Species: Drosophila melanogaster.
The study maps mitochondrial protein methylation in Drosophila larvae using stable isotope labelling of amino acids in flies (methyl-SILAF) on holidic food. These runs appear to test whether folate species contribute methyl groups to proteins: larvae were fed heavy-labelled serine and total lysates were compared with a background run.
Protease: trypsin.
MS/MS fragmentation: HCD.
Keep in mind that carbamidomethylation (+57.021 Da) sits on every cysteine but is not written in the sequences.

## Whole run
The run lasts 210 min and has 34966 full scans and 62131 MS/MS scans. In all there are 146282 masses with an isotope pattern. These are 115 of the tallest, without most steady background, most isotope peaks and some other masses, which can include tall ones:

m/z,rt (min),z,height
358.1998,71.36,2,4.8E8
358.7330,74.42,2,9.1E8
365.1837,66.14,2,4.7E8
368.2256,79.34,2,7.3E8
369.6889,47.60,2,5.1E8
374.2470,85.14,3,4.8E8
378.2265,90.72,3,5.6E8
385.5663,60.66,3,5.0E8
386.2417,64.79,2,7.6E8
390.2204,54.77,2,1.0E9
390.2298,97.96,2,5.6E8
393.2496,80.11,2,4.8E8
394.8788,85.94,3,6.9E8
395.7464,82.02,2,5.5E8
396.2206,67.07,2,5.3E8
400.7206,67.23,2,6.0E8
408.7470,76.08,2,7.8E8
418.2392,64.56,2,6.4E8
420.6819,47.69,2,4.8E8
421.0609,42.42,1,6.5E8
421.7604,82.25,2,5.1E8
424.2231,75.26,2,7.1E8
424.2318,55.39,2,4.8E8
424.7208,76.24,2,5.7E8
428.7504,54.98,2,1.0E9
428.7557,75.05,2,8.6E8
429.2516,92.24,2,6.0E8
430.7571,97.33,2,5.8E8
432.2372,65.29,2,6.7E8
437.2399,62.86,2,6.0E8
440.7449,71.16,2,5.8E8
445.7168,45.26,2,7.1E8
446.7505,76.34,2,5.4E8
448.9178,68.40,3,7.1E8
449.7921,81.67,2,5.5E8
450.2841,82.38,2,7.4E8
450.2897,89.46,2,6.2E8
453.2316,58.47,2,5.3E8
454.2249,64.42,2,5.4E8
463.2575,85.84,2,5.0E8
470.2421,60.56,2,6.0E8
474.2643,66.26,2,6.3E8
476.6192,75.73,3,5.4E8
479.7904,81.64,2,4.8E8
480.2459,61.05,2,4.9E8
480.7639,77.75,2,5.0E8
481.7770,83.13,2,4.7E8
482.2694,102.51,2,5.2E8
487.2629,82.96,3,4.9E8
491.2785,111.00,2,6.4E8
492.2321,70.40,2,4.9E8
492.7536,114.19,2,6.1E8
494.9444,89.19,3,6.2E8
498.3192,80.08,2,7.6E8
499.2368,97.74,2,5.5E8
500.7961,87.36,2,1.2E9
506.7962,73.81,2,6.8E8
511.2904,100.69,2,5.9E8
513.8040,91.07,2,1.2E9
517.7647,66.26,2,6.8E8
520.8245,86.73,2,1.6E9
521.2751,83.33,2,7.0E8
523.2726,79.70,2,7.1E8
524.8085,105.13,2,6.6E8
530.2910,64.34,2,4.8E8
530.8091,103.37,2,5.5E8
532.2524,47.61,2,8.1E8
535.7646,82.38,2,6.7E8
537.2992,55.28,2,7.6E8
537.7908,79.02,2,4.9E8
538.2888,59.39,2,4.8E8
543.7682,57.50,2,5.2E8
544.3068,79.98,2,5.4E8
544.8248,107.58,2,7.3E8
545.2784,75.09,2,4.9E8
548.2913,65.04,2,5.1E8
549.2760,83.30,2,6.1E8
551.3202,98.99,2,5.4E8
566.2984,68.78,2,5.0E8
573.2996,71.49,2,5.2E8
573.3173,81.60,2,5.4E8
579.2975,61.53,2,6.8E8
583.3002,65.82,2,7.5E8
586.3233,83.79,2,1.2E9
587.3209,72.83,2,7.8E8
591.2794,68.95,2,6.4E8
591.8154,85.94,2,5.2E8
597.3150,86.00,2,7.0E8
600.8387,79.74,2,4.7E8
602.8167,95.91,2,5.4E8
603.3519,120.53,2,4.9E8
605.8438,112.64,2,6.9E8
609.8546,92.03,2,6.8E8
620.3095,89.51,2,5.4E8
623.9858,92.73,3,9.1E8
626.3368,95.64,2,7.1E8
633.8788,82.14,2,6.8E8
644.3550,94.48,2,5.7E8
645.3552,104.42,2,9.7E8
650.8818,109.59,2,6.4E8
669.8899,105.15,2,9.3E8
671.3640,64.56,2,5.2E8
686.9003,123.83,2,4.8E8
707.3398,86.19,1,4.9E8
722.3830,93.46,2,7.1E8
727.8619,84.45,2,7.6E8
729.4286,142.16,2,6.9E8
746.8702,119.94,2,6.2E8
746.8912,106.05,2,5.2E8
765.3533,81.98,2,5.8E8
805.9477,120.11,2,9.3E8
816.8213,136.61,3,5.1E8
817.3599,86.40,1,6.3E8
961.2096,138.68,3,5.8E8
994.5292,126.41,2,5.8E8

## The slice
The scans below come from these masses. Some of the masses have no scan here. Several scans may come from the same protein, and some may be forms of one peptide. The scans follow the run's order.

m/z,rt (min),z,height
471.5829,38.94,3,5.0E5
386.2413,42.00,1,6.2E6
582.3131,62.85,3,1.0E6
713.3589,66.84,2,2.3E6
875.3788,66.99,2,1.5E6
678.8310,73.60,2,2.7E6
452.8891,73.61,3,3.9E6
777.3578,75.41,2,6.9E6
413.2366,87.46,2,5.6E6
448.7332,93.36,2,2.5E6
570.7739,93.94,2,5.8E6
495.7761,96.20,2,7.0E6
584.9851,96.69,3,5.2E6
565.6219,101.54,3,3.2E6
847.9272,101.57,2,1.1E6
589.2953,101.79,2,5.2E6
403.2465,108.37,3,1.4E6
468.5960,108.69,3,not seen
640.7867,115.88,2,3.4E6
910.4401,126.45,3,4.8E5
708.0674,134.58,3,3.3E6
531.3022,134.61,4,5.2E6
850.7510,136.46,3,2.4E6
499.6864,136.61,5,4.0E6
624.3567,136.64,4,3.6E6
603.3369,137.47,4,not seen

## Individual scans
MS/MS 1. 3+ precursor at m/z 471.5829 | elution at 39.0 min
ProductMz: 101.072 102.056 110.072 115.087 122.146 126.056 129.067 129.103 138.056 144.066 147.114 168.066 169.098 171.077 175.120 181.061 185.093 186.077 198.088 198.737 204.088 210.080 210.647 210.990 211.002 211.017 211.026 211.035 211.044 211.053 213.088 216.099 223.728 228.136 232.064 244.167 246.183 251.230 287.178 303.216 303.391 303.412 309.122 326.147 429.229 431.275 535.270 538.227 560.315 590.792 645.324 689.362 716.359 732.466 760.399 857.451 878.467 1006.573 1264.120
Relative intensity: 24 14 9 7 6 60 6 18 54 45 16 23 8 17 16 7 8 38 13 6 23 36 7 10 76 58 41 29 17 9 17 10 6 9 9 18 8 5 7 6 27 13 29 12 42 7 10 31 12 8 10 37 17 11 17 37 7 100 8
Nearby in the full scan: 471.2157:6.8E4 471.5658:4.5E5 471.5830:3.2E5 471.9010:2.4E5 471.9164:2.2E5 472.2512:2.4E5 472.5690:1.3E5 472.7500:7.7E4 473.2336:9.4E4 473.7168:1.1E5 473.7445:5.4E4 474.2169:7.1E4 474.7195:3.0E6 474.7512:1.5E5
Labelled peaks: no ion series assigned
ID: unidentified

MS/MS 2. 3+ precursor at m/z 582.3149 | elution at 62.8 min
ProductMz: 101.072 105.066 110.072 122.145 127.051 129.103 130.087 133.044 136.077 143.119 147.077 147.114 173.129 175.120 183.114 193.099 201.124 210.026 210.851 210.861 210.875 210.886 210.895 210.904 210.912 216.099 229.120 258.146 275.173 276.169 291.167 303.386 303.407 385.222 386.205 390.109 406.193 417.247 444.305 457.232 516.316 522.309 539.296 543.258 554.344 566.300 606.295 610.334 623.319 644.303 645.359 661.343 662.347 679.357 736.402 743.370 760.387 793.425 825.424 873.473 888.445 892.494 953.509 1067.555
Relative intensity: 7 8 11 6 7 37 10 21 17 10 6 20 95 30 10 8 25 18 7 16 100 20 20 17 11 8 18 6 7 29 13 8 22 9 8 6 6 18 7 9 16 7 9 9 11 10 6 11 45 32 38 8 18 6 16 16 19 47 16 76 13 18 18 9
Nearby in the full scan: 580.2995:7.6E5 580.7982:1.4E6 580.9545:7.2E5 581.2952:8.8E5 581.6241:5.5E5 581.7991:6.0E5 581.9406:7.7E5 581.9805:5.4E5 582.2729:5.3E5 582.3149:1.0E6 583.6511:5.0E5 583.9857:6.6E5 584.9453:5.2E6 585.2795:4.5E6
Labelled peaks: no ion series assigned
ID: no confident match
Some peaks fit a peptide that may have been co-isolated: SICGGDSGGPLVTHDGSK, 3+, precursor 581.94. Ions: y1 = 147.114 | b2 = 201.124 | y3 = 291.167 | y4 = 406.193 | y6 = 644.303 | y7 = 743.370 | y9 = 953.509 | y11 = 1067.555

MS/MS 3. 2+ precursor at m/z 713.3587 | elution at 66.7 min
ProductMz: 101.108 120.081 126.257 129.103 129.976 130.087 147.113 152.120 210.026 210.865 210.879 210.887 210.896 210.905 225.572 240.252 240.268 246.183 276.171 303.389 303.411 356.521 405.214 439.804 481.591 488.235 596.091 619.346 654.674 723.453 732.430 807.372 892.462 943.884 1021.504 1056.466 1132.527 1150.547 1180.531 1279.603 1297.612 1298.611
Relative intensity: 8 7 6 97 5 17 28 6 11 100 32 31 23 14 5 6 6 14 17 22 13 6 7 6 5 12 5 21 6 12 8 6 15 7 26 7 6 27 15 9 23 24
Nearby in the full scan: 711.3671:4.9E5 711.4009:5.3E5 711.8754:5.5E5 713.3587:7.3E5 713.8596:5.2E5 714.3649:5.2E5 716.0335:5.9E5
Labelled peaks: y1 +K = 147.113 | y2 +V = 246.183 | y6 = 619.346 | y7 +I = 732.430 | y8 +C = 892.462 | y9 +E = 1021.504 | y10 +E = 1150.547 | y11 +F = 1297.612 | b2 +KF = 276.171 | b3 +E = 405.214 | b6 +ECI = 807.372 | b10 = 1180.531 | b11 +V = 1279.603 | y1-H2O = 129.103 | y1-NH3 = 130.087 | y10-H2O = 1132.527 | a1 = 101.108 | immonium F = 120.081 | y11 M+1 = 1298.611
ID: KFEECISQSAVK
Match confidence: 99%
Protein: Transmembrane GTPase Marf (Marf, Q7YU24)

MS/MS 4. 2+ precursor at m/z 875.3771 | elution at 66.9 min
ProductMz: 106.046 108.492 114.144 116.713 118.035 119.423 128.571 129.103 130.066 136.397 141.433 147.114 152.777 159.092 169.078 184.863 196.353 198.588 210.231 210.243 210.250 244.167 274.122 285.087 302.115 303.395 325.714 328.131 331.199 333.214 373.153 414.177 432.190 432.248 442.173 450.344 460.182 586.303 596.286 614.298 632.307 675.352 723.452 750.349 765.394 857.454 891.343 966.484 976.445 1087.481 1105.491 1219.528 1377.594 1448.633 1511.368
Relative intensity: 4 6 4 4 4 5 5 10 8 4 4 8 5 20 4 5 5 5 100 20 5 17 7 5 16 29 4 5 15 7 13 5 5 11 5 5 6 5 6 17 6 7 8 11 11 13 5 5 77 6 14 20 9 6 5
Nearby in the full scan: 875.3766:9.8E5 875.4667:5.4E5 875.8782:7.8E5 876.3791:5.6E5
Labelled peaks: y1 +K = 147.114 | y3 +SV = 333.214 | y6 +CQE = 750.349 | y8 +PE = 976.445 | y9 +E = 1105.491 | y10 +N = 1219.528 | y12 +SA = 1377.594 | y13 +A = 1448.633 | b2 +WD = 302.115 | b3 +A = 373.153 | b4 +S = 460.182 | y1-H2O = 129.103 | y9-H2O = 1087.481 | b4-H2O = 442.173 | a2 = 274.122 | a4 = 432.190 | immonium W = 159.092
ID: WDASANEPECQESVK
Match confidence: 99%
Protein: Transmembrane GTPase Marf (Marf, Q7YU24)

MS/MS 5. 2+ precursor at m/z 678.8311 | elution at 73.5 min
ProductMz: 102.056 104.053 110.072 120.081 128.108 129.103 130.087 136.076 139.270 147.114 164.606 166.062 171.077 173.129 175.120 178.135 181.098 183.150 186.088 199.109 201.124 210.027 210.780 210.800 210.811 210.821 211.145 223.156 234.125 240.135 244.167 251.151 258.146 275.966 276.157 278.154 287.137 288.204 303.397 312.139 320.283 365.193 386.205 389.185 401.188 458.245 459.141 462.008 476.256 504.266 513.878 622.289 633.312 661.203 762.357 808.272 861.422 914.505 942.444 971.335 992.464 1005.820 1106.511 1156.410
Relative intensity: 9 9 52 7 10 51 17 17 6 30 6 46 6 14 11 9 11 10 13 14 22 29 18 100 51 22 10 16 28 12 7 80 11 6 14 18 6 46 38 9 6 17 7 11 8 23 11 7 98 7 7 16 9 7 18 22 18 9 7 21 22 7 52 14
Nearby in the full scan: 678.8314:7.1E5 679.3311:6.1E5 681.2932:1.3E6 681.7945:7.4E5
Labelled peaks: y1 +K = 147.114 | y2 +E = 276.157 | y4 +VE = 504.266 | y5 +E = 633.312 | y6 +E = 762.357 | y7 +V = 861.422 | y8 +M = 992.464 | y9 +N = 1106.511 | y10²⁺ +H = 622.289 | b2 +IH = 251.151 | b3 +N = 365.193 | y1-H2O = 129.103 | y1-NH3 = 130.087 | y2-H2O = 258.146 | a2 = 223.156 | immonium E = 102.056 | immonium M = 104.053 | immonium H = 110.072
ID: IHNMVEEVEEK
Match confidence: 99%
Protein: Transmembrane GTPase Marf (Marf, Q7YU24)

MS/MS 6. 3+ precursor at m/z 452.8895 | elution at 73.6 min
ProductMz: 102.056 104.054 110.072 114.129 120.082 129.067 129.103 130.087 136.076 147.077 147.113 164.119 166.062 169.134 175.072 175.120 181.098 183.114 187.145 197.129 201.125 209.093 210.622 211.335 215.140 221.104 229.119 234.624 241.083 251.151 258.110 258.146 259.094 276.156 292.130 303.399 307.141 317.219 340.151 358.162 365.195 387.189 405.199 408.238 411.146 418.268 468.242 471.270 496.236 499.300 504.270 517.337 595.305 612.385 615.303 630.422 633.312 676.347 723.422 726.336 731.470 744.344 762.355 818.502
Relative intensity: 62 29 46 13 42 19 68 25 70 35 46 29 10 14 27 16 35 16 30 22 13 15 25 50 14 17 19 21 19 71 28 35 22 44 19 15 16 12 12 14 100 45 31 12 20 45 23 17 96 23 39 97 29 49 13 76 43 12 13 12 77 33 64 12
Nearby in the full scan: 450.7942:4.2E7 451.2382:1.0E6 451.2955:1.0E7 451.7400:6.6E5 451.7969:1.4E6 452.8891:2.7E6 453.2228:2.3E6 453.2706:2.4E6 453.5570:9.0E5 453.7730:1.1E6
The same neutral mass as scan 5, at another charge and at about the same time. Recurring here: that scan's b2, b3, y1, y2, y4, y5 and y6.
Labelled peaks: y1 +K = 147.113 | y2 +E = 276.156 | y3 +E = 405.199 | y4 +V = 504.270 | y5 +E = 633.312 | y6 +E = 762.355 | b2 +IH = 251.151 | b3 +N = 365.195 | b4 +M = 496.236 | b5 +V = 595.305 | y1-H2O = 129.103 | y1-NH3 = 130.087 | y2-H2O = 258.146 | y3-H2O = 387.189 | y5-H2O = 615.303 | y6-H2O = 744.344 | a4 = 468.242 | int(VEE-H2O) = 340.151 | int(VEE) = 358.162 | immonium E = 102.056 | immonium M = 104.054 | immonium H = 110.072
ID: IHNMVEEVEEK
Match confidence: 99%
Protein: Transmembrane GTPase Marf (Marf, Q7YU24)
Probably mixed in: SSTLVTGLK, 2+, precursor 453.27. Ions: b2 = 175.072 | y3 = 317.219 | y4 = 418.268 | y5 = 517.337 | y6 = 630.422 | y7 = 731.470 | y8 = 818.502

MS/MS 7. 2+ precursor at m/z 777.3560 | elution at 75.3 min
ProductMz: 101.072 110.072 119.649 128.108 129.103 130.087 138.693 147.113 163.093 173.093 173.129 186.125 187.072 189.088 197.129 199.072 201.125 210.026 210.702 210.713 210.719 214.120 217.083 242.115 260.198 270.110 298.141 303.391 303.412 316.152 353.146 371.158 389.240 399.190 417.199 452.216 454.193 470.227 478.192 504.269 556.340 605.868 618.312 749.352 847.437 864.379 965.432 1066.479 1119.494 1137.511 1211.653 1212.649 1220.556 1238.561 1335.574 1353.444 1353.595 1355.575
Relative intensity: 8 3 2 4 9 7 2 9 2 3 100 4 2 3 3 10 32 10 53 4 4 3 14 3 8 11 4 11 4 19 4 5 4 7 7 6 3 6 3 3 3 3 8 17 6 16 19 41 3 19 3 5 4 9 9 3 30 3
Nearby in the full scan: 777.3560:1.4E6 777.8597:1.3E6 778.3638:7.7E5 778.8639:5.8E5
Labelled peaks: y1 +K = 147.113 | y2 +L = 260.198 | y3 +E = 389.240 | y4 +D = 504.269 | y5 +N = 618.312 | y6 +M = 749.352 | y7 +D = 864.379 | y8 +T = 965.432 | y9 +T = 1066.479 | y10 +A = 1137.511 | y11 +T = 1238.561 | y12 +D = 1353.595 | b2 +TV = 201.125 | b3 +D = 316.152 | b4 +T = 417.199 | y1-H2O = 129.103 | y1-NH3 = 130.087 | y10-H2O = 1119.494 | y11-H2O = 1220.556 | y12-H2O = 1335.574 | b3-H2O = 298.141 | b4-H2O = 399.190 | b5-H2O = 470.227 | a2 = 173.129 | int(TA) = 173.093 | int(DT-CO) = 189.088 | int(DT-H2O) = 199.072 | int(DT) = 217.083
ID: TVDTATTDMNDELK
Match confidence: 99%
Protein: Transmembrane GTPase Marf (Marf, Q7YU24)

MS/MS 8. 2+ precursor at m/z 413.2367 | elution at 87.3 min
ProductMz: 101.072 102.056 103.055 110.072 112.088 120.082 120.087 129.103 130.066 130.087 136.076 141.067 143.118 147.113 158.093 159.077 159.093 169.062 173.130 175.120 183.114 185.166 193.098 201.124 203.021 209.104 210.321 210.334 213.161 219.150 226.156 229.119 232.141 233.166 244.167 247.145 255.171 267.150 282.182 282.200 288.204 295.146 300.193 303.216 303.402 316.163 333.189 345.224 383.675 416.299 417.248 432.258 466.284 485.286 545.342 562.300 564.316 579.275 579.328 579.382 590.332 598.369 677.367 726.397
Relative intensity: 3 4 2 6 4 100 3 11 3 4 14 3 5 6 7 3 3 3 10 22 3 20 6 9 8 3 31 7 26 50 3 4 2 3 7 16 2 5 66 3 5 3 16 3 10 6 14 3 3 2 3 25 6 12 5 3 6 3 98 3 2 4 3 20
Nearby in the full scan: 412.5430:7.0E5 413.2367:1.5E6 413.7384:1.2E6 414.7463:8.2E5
Labelled peaks: y1 +R = 175.120 | y3 +SA = 333.189 | y4 +V = 432.258 | y5 +F = 579.328 | y6 +F = 726.397 | b2 +VF = 247.145 | y1-NH3 = 158.093 | y3-NH3 = 316.163 | b5-H2O = 562.300 | a2 = 219.150 | int(SA-H2O) = 141.067 | int(SA) = 159.077 | int(FF-CO) = 267.150 | int(FF) = 295.146 | immonium R-NH3 = 112.088 | immonium F = 120.082
ID: VFFVSAR
Match confidence: 98%
Protein: Transmembrane GTPase Marf (Marf, Q7YU24)

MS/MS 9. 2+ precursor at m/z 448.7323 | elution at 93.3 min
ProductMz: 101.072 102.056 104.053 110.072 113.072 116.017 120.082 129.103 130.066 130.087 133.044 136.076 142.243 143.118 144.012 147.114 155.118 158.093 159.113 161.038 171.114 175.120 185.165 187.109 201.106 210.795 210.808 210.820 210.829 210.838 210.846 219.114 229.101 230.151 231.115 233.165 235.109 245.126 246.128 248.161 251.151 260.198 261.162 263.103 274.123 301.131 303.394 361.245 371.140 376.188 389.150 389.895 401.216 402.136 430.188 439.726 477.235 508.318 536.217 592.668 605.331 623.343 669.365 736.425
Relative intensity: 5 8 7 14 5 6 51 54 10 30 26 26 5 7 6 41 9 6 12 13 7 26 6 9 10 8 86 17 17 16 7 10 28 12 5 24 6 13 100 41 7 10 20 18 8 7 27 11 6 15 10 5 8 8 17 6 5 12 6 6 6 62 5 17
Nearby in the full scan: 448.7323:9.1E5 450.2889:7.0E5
Labelled peaks: y1 +K = 147.114 | y2 +T = 248.161 | y3 +L = 361.245 | y4 +F = 508.318 | y5 +D = 623.343 | y6 +I = 736.425 | b2 +CI = 274.123 | b3 +D = 389.150 | b4 +F = 536.217 | y1-H2O = 129.103 | y1-NH3 = 130.087 | y2-H2O = 230.151 | y5-H2O = 605.331 | b3-H2O = 371.140 | a1 = 133.044 | a2 = 246.128 | parent-H2O²⁺ = 439.726 | int(FL-CO) = 233.165 | int(DF-CO) = 235.109 | int(FL) = 261.162 | int(DF) = 263.103 | int(IDF) = 376.188 | int(DFLT) = 477.235 | immonium F = 120.082
ID: CIDFLTK
Match confidence: 99%
Protein: Transmembrane GTPase Marf (Marf, Q7YU24)

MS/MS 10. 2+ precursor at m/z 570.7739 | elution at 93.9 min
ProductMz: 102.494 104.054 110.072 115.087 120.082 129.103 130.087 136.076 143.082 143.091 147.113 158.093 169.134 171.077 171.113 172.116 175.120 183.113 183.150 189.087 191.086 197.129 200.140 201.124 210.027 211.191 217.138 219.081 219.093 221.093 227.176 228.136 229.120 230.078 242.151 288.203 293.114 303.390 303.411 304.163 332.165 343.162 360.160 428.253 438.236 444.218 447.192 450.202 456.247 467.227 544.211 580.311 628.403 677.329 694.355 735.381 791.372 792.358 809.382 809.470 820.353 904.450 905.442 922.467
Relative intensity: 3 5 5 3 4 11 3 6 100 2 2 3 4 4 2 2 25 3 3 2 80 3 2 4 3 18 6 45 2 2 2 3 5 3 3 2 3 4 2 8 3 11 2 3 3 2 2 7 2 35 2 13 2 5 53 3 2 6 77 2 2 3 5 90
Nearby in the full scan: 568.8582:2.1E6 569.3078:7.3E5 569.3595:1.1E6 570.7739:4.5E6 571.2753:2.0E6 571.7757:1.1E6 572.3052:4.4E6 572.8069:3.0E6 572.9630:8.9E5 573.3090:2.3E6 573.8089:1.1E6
Labelled peaks: y1 +R = 175.120 | y2 +E = 304.163 | y3 +Y = 467.227 | y4 +I = 580.311 | y5 +N = 694.355 | y6 +D = 809.382 | y7 +L = 922.467 | b2 +SM = 219.081 | b3 +L = 332.165 | b4 +D = 447.192 | y1-NH3 = 158.093 | y3-NH3 = 450.202 | y5-NH3 = 677.329 | y6-H2O = 791.372 | y6-NH3 = 792.358 | y7-H2O = 904.450 | y7-NH3 = 905.442 | b5-NH3 = 544.211 | b7-NH3 = 820.353 | a2 = 191.086 | int(NI-CO) = 200.140 | int(LD-CO) = 201.124 | int(NI) = 228.136 | int(LD) = 229.120 | int(DN) = 230.078 | int(YE) = 293.114 | int(LDN) = 343.162 | int(MLD) = 360.160 | int(LDNI) = 456.247 | immonium M = 104.054 | immonium Y = 136.076
ID: SMLDNIYER
Match confidence: 99%
Protein: Transmembrane GTPase Marf (Marf, Q7YU24)

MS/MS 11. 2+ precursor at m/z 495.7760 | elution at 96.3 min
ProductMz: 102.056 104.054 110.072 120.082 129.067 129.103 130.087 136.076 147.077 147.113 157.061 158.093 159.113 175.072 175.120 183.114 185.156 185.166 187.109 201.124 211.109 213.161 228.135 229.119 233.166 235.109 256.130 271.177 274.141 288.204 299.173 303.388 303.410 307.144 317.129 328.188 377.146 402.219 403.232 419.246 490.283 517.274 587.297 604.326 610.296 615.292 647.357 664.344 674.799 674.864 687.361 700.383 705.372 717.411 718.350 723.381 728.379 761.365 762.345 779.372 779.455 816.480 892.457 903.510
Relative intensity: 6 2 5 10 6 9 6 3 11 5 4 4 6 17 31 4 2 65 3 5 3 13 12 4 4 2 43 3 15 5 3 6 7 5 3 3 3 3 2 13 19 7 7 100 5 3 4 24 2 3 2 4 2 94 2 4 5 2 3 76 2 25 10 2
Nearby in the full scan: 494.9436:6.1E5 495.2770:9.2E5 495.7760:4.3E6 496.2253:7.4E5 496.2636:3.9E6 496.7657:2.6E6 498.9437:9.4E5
Labelled peaks: y1 +R = 175.120 | y2 +L = 288.204 | y3 +M = 419.246 | y4 +A = 490.283 | y5 +N = 604.326 | y6 +I = 717.411 | y7 +V = 816.480 | y8 +S = 903.510 | b2 +SS = 175.072 | b3 +V = 274.141 | y1-NH3 = 158.093 | y2-NH3 = 271.177 | y3-NH3 = 402.219 | y5-NH3 = 587.297 | y6-NH3 = 700.383 | b2-H2O = 157.061 | b3-H2O = 256.130 | a2 = 147.077 | int(SV-CO) = 159.113 | int(SV) = 187.109 | int(IN) = 228.135 | int(INA) = 299.173 | int(NAM) = 317.129 | immonium M = 104.054
ID: SSVINAMLR
Match confidence: 99%
Protein: Transmembrane GTPase Marf (Marf, Q7YU24)
Probably mixed in: VIDFNLDR, 2+, precursor 496.27. Ions: b2 = 213.161 | b3 = 328.188 | y3 = 403.232 | y4 = 517.274 | y5 = 664.344 | y6 = 779.372 | y7 = 892.457

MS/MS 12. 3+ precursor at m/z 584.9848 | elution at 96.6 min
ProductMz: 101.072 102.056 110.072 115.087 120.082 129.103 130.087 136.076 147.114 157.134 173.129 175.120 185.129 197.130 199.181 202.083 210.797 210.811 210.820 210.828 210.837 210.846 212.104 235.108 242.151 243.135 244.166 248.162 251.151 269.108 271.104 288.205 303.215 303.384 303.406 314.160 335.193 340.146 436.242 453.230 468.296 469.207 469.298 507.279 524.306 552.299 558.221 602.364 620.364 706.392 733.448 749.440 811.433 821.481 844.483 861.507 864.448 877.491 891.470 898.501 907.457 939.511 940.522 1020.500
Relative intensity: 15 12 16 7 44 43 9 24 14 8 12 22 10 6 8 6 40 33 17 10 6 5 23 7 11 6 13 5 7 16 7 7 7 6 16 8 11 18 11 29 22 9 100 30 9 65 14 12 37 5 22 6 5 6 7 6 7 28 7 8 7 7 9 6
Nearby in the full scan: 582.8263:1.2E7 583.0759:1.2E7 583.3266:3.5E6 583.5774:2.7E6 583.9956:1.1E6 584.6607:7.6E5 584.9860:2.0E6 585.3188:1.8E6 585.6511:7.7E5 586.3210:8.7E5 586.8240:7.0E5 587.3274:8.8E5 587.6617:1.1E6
Labelled peaks: y1 +K = 147.114 | y2 +T = 248.162 | y3 +S = 335.193 | y4 +T = 436.242 | y5 +A = 507.279 | y6 +L = 620.364 | y7 +L = 733.448 | y8 +Q = 861.507 | b2 +MH = 269.108 | b3 +A = 340.146 | b4 +L = 453.230 | b5 +V = 552.299 | b9 = 1020.500 | y1-H2O = 129.103 | y1-NH3 = 130.087 | y8-NH3 = 844.483 | a5 = 524.306 | int(PNEQ) = 469.207 | immonium Q = 101.072 | immonium E = 102.056 | immonium H = 110.072
ID: MHALVPNEQLLATSTK
Match confidence: 99%
Protein: Transmembrane GTPase Marf (Marf, Q7YU24)

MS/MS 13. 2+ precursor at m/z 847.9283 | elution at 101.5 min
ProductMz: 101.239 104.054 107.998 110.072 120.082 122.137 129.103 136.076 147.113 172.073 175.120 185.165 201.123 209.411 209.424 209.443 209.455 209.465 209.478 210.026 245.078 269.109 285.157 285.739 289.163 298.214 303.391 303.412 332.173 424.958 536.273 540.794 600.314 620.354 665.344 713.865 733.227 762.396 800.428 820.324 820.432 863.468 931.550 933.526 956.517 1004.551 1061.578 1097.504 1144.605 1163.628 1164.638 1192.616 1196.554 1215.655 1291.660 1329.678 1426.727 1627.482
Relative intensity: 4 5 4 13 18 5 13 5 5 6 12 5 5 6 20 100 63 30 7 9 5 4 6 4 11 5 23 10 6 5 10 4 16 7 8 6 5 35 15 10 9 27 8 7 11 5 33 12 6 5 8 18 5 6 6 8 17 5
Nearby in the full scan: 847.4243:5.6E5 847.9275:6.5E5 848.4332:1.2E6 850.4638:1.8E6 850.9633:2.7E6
Labelled peaks: y1 +R = 175.120 | y5 = 620.354 | y7 +AE = 820.432 | y8 +I = 933.526 | y9 +A = 1004.551 | y10 +G = 1061.578 | y11 +M = 1192.616 | y12 +H = 1329.678 | y12²⁺ = 665.344 | y13 +P = 1426.727 | y13²⁺ = 713.865 | y14²⁺ +P = 762.396 | b2 +GN = 172.073 | int(PPH) = 332.173 | immonium M = 104.054 | immonium H = 110.072 | immonium F = 120.082
ID: GNPPHMGAIAEGFQIR
Match confidence: 99%
Protein: Transmembrane GTPase Marf (Marf, Q7YU24)

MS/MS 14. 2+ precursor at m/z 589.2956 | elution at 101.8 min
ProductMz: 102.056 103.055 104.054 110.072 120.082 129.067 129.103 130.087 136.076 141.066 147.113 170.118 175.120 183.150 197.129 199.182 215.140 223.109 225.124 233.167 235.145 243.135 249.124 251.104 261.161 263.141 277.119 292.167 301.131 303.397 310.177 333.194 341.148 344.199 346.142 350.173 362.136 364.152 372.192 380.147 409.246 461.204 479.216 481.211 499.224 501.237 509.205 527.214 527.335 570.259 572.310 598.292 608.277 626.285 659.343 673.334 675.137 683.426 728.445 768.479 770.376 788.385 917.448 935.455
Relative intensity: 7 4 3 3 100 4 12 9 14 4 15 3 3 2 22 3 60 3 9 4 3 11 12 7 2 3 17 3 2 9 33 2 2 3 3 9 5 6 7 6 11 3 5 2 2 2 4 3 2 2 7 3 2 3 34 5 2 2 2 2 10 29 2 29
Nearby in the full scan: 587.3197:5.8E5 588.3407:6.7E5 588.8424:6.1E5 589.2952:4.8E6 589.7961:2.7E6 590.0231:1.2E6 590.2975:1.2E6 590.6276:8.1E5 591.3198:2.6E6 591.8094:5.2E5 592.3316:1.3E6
Labelled peaks: y1 +K = 147.113 | y2 +Y = 310.177 | y3 +V = 409.246 | y4 +Y = 572.310 | y5 +S = 659.343 | y6 +E = 788.385 | y7 +F = 935.455 | b2 +EL = 243.135 | y1-H2O = 129.103 | y1-NH3 = 130.087 | y2-H2O = 292.167 | y6-H2O = 770.376 | y7-H2O = 917.448 | b2-H2O = 225.124 | b3-H2O = 372.192 | b4-H2O = 501.237 | a1 = 102.056 | a2 = 215.140 | int(SY-CO) = 223.109 | int(LF-CO) = 233.167 | int(YV-CO) = 235.145 | int(FE-CO) = 249.124 | int(SY) = 251.104 | int(LF) = 261.161 | int(YV) = 263.141 | int(FE) = 277.119 | int(FES-H2O) = 346.142 | int(SYV) = 350.173 | int(ESY-H2O) = 362.136 | int(FES) = 364.152 | int(ESY) = 380.147 | int(ESYV) = 479.216 | int(FESY) = 527.214 | immonium F = 120.082 | immonium Y = 136.076
ID: ELFESYVYK
Match confidence: 99%
Protein: Transmembrane GTPase Marf (Marf, Q7YU24)

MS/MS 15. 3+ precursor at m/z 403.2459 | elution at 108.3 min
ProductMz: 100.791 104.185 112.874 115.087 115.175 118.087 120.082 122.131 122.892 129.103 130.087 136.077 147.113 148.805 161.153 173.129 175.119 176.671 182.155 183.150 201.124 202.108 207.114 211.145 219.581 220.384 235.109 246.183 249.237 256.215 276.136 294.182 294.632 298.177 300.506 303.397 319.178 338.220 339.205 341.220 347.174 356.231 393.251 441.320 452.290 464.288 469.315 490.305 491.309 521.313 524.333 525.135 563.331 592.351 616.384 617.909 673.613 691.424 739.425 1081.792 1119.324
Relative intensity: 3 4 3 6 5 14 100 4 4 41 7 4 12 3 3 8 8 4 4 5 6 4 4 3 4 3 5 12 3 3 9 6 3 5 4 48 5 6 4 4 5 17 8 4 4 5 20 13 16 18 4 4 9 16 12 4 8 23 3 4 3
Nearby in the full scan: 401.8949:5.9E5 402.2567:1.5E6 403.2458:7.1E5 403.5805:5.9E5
Labelled peaks: y1 +K = 147.113 | y2 +V = 246.183 | y3 +F = 393.251 | y4 +A = 464.288 | y5 +G = 521.313 | y6 +A = 592.351 | y7 +F = 739.425 | b3 +KNI = 356.231 | b4 +L = 469.315 | b5 +F = 616.384 | y1-H2O = 129.103 | y1-NH3 = 130.087 | b3-H2O = 338.220 | b3-NH3 = 339.205 | b4-NH3 = 452.290 | a4 = 441.320 | int(FAG) = 276.136 | int(NIL) = 341.220 | int(FAGA) = 347.174 | immonium F = 120.082
ID: KNILFAGAFVK
Match confidence: 99%
Protein: SD11922p (Spn55B, Q7JV69)

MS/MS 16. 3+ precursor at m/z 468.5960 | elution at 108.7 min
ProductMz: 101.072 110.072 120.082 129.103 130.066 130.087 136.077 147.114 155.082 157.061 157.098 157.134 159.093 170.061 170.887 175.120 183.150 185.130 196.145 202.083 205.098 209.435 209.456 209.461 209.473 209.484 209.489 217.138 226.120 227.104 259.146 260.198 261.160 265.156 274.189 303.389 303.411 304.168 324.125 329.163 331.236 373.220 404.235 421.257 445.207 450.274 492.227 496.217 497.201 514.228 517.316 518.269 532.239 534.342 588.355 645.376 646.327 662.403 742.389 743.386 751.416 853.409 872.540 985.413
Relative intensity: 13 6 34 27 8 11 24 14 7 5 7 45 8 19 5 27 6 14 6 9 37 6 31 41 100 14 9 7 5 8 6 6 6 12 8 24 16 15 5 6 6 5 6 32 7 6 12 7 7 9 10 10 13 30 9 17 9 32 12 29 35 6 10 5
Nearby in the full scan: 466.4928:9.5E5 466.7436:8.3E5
Labelled peaks: y1 +R = 175.120 | y2 +V = 274.189 | y3 +F = 421.257 | y4 +I = 534.342 | y5 +Q = 662.403 | y7 +PL = 872.540 | b2 +SN = 202.083 | b4 +DK = 445.207 | b5 +S = 532.239 | y3-NH3 = 404.235 | y4-NH3 = 517.316 | y5-NH3 = 645.376 | b5-H2O = 514.228 | b8-NH3 = 853.409 | immonium Q = 101.072 | immonium F = 120.082
ID: SNDKSPLQIFVR
Match confidence: 99%
Protein: Transmembrane GTPase Marf (Marf, Q7YU24)

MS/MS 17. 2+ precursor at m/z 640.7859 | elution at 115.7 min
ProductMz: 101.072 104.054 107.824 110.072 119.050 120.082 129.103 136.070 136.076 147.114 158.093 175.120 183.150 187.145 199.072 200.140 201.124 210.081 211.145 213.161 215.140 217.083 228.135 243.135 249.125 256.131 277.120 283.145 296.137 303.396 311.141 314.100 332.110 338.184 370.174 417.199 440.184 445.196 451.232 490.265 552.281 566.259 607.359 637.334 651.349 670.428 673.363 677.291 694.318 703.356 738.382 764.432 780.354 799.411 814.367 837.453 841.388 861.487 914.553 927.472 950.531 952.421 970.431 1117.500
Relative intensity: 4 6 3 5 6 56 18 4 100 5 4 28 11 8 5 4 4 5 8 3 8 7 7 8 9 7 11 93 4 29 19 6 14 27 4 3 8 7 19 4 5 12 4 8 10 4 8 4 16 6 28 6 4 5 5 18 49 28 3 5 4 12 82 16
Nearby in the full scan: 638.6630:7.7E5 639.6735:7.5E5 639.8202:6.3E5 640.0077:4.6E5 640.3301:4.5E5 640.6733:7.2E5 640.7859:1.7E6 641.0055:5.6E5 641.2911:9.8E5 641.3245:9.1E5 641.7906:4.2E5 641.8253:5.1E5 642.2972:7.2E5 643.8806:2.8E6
Labelled peaks: y1 +R = 175.120 | y3 +FE = 451.232 | y4 +D = 566.259 | y5 +Q = 694.318 | y6 +F = 841.388 | y7 +E = 970.431 | y8 +F = 1117.500 | b2 +YF = 311.141 | b3 +E = 440.184 | y1-NH3 = 158.093 | y5-NH3 = 677.291 | y7-H2O = 952.421 | a2 = 283.145 | int(FE-CO) = 249.125 | int(FE) = 277.120 | immonium Q = 101.072 | immonium F = 120.082 | immonium Y = 136.076
ID: YFEFQDFER
Match confidence: 99%
Protein: Transmembrane GTPase Marf (Marf, Q7YU24)

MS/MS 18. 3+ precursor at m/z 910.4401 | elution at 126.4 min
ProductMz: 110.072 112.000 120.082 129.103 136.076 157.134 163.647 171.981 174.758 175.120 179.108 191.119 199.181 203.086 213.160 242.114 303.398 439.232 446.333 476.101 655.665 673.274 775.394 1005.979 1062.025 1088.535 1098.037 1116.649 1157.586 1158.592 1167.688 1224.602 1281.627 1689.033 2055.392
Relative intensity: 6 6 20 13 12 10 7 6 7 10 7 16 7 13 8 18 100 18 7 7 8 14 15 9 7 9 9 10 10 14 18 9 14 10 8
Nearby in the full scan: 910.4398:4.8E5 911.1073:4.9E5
Labelled peaks: no ion series assigned
ID: none found

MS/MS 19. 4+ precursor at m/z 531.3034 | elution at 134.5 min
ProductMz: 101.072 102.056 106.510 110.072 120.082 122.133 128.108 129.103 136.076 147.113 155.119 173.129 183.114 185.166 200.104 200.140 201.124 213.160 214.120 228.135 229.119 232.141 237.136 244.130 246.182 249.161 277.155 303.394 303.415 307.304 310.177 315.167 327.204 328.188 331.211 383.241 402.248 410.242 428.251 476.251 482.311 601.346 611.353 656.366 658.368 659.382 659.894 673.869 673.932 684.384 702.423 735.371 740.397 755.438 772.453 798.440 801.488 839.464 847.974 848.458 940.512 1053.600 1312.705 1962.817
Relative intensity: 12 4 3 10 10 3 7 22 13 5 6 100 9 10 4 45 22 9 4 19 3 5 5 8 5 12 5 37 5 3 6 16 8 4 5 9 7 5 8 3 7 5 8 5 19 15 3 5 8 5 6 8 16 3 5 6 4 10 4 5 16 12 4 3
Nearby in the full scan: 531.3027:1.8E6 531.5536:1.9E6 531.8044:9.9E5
Labelled peaks: y1 +K = 147.113 | y2 +V = 246.182 | y3 +H = 383.241 | y4 +V = 482.311 | y5 +E = 611.353 | y6 +E = 740.397 | y7 +V = 839.464 | y8 +T = 940.512 | y9 +L = 1053.600 | y12²⁺ +ADK = 684.384 | y14²⁺ +DL = 798.440 | y15²⁺ +V = 847.974 | b2 +TV = 201.124 | b3 +N = 315.167 | b4 +L = 428.251 | b7 +VDL = 755.438 | y1-H2O = 129.103 | b2-H2O = 183.114 | b4-H2O = 410.242 | a2 = 173.129 | int(LV-CO) = 185.166 | int(NL-CO) = 200.140 | int(LV) = 213.160 | int(VN) = 214.120 | int(NL) = 228.135 | int(DL) = 229.119 | int(VH) = 237.136 | int(DK) = 244.130 | int(VNL) = 327.204 | int(LVD) = 328.188 | immonium E = 102.056 | immonium H = 110.072
ID: TVNLVDLADKLTVEEVHVK
Match confidence: 99%
Protein: SD11922p (Spn55B, Q7JV69)

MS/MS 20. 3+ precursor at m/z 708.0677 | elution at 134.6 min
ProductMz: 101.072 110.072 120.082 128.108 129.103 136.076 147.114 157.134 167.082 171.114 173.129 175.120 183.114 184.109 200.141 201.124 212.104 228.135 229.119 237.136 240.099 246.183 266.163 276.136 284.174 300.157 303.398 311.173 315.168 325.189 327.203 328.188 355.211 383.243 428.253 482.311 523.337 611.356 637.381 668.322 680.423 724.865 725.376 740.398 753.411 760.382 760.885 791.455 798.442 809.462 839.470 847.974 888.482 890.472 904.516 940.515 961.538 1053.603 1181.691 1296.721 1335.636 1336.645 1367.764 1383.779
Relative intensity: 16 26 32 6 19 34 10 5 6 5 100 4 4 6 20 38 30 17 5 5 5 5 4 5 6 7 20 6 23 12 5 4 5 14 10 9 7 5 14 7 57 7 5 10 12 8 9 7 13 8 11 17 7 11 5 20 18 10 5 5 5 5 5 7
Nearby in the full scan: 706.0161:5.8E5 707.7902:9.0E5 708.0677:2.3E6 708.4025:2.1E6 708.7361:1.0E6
The same neutral mass as scan 19, at another charge and at about the same time. Shared peaks include that scan's y4, y5, y6, y7, y8, y9, y14²⁺ and y15²⁺.
Labelled peaks: y1 +K = 147.114 | y2 +V = 246.183 | y3 +H = 383.243 | y4 +V = 482.311 | y5 +E = 611.356 | y6 +E = 740.398 | y7 +V = 839.470 | y8 +T = 940.515 | y9 +L = 1053.603 | y10 +K = 1181.691 | y11 +D = 1296.721 | y12 +A = 1367.764 | y14²⁺ +DL = 798.442 | y15²⁺ +V = 847.974 | y16²⁺ +L = 904.516 | y17²⁺ +N = 961.538 | b2 +TV = 201.124 | b3 +N = 315.168 | b4 +L = 428.253 | y1-H2O = 129.103 | b2-H2O = 183.114 | a2 = 173.129 | int(NL-CO) = 200.141 | int(NL) = 228.135 | int(DL) = 229.119 | int(VH) = 237.136 | int(DLA) = 300.157 | int(VNL) = 327.203 | int(LVD) = 328.188 | immonium H = 110.072
ID: TVNLVDLADKLTVEEVHVK
Match confidence: 99%
Protein: SD11922p (Spn55B, Q7JV69)

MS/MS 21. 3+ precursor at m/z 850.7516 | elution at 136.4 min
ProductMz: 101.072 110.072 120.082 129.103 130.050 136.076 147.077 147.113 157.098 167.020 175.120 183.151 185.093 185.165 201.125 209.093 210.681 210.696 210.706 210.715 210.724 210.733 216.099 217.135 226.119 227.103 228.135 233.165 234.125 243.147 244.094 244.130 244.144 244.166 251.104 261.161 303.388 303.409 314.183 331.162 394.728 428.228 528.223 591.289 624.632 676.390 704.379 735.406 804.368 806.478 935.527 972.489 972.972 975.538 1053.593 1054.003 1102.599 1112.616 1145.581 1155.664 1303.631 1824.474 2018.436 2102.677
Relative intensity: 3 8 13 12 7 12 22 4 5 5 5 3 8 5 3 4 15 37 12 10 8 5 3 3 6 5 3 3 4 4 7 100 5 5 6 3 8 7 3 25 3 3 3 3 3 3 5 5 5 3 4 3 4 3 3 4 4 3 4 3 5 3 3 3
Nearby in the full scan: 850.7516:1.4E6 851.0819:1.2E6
Labelled peaks: y1 +Q = 147.077 | y2 +P = 244.130 | y3 +S = 331.162 | b2 +NK = 243.147 | b3 +A = 314.183 | b4 +N = 428.228 | b5 +Y = 591.289 | b6 +I = 704.379 | b11 = 1303.631 | b17²⁺ = 1054.003 | y1-NH3 = 130.050 | y2-NH3 = 227.103 | b2-NH3 = 226.119 | int(SP-CO) = 157.098 | int(SP) = 185.093 | int(IS) = 201.125 | int(NE-CO) = 216.099 | int(IF-CO) = 233.165 | int(NE) = 244.094 | int(IF) = 261.161 | int(FEHN) = 528.223 | immonium Q = 101.072 | immonium H = 110.072 | immonium F = 120.082 | immonium Y = 136.076
ID: NKANYIQNELDIFEHNYISPQ
Match confidence: 99%
Protein: Transmembrane GTPase Marf (Marf, Q7YU24)

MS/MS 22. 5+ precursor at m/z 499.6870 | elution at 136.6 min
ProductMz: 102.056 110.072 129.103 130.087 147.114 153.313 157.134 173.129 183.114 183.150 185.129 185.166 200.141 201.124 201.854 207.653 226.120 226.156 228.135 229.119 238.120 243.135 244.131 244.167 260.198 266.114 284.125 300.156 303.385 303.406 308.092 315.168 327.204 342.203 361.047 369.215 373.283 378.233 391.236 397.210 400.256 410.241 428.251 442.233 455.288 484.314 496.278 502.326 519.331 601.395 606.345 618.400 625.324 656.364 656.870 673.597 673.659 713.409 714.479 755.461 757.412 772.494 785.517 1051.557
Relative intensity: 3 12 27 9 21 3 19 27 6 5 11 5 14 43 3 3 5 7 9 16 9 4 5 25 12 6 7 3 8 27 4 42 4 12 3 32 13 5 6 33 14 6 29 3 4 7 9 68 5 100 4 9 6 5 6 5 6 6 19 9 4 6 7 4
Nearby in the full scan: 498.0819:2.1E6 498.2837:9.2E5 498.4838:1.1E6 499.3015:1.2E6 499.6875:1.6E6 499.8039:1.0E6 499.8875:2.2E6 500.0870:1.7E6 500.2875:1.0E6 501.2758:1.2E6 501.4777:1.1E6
Compared with scan 19, this peptide measures about 372.21 Da heavier. The peaks in common include scan 19's b2, b3, b4 and y1. Moved by the same mass: scan 19's y2 to 618.400 (y5 here), y3 to 755.461 (y6 here).
Labelled peaks: y1 +K = 147.114 | y2 +P = 244.167 | y3 +F = 391.236 | y4 +K = 519.331 | y5 +V = 618.400 | y6 +H = 755.461 | y6²⁺ = 378.233 | y10²⁺ = 606.345 | y11²⁺ +T = 656.870 | y12²⁺ +L = 713.409 | b2 +TV = 201.124 | b3 +N = 315.168 | b4 +L = 428.251 | y1-H2O = 129.103 | y1-NH3 = 130.087 | y2-H2O = 226.156 | b2-H2O = 183.114 | b4-H2O = 410.241 | b6-NH3 = 625.324 | a2 = 173.129 | a4 = 400.256 | parent-NH3⁵⁺ = 496.278 | int(DLA) = 300.156 | int(VNL) = 327.204 | int(NLVD) = 442.233 | immonium E = 102.056 | immonium H = 110.072
ID: TVNLVDLADKLTVEEVHVKFPK
Match confidence: 99%
Protein: SD11922p (Spn55B, Q7JV69)

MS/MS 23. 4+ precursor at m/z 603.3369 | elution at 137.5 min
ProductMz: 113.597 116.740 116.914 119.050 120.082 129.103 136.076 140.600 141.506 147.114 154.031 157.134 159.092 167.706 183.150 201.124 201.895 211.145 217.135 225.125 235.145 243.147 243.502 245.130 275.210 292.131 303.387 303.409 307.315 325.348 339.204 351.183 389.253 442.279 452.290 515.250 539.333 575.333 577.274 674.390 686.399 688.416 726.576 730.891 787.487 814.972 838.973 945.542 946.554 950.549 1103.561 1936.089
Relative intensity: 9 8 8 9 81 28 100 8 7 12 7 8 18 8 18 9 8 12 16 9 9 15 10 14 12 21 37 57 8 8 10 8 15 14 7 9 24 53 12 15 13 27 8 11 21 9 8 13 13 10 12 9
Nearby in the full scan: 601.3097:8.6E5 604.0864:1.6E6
Labelled peaks: y1 +K = 147.114 | y2 +K = 275.210 | y3 +N = 389.253 | y4 +W = 575.333 | y5 +I = 688.416 | y6 +V = 787.487 | y7 +Y = 950.549 | b2 +FP = 245.130 | b9 = 1103.561 | b12²⁺ +PFL = 730.891 | y1-H2O = 129.103 | a2 = 217.135 | int(PL-CO) = 183.150 | int(PL) = 211.145 | int(NK) = 243.147 | int(PLQ) = 339.204 | immonium F = 120.082 | immonium Y = 136.076 | immonium W = 159.092
ID: FPLQFQADRPFLYVIWNKK
Match confidence: 99%
Protein: SD11922p (Spn55B, Q7JV69)

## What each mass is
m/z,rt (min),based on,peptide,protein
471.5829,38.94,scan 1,unlabelled,-
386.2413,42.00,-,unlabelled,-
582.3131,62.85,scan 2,unlabelled,-
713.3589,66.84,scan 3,KFEECISQSAVK,Marf
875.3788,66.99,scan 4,WDASANEPECQESVK,Marf
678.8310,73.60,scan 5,IHNMVEEVEEK,Marf
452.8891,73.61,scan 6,IHNMVEEVEEK,Marf
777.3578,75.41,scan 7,TVDTATTDMNDELK,Marf
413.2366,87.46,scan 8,VFFVSAR,Marf
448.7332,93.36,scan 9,CIDFLTK,Marf
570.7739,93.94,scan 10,SMLDNIYER,Marf
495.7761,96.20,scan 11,SSVINAMLR,Marf
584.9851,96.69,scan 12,MHALVPNEQLLATSTK,Marf
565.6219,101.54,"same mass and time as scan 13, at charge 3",GNPPHMGAIAEGFQIR,Marf
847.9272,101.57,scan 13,GNPPHMGAIAEGFQIR,Marf
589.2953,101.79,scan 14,ELFESYVYK,Marf
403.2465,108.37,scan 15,KNILFAGAFVK,Spn55B
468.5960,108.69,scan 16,SNDKSPLQIFVR,Marf
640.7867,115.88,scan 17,YFEFQDFER,Marf
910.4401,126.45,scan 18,unlabelled,-
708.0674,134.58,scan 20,TVNLVDLADKLTVEEVHVK,Spn55B
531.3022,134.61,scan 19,TVNLVDLADKLTVEEVHVK,Spn55B
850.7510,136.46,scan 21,NKANYIQNELDIFEHNYISPQ,Marf
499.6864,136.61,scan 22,TVNLVDLADKLTVEEVHVKFPK,Spn55B
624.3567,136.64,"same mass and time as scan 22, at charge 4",TVNLVDLADKLTVEEVHVKFPK,Spn55B
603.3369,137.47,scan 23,FPLQFQADRPFLYVIWNKK,Spn55B

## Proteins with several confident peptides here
- Scans 3, 4, 5, 6, 7, 8, 9, 10, 11, 12, 13, 14, 16, 17 and 21: 14 peptides of Transmembrane GTPase Marf (Marf, Q7YU24). These scans cover residues 67-78, 117-125, 151-159, 300-314, 321-327, 341-347, 359-395, 414-422, 459-469, 541-556, 756-769 and 790-810 of its 810 residues.
- Scans 15, 19, 20, 22 and 23: 4 peptides of SD11922p (Spn55B, Q7JV69). These scans cover residues 250-271 and 344-372 of its 374 residues.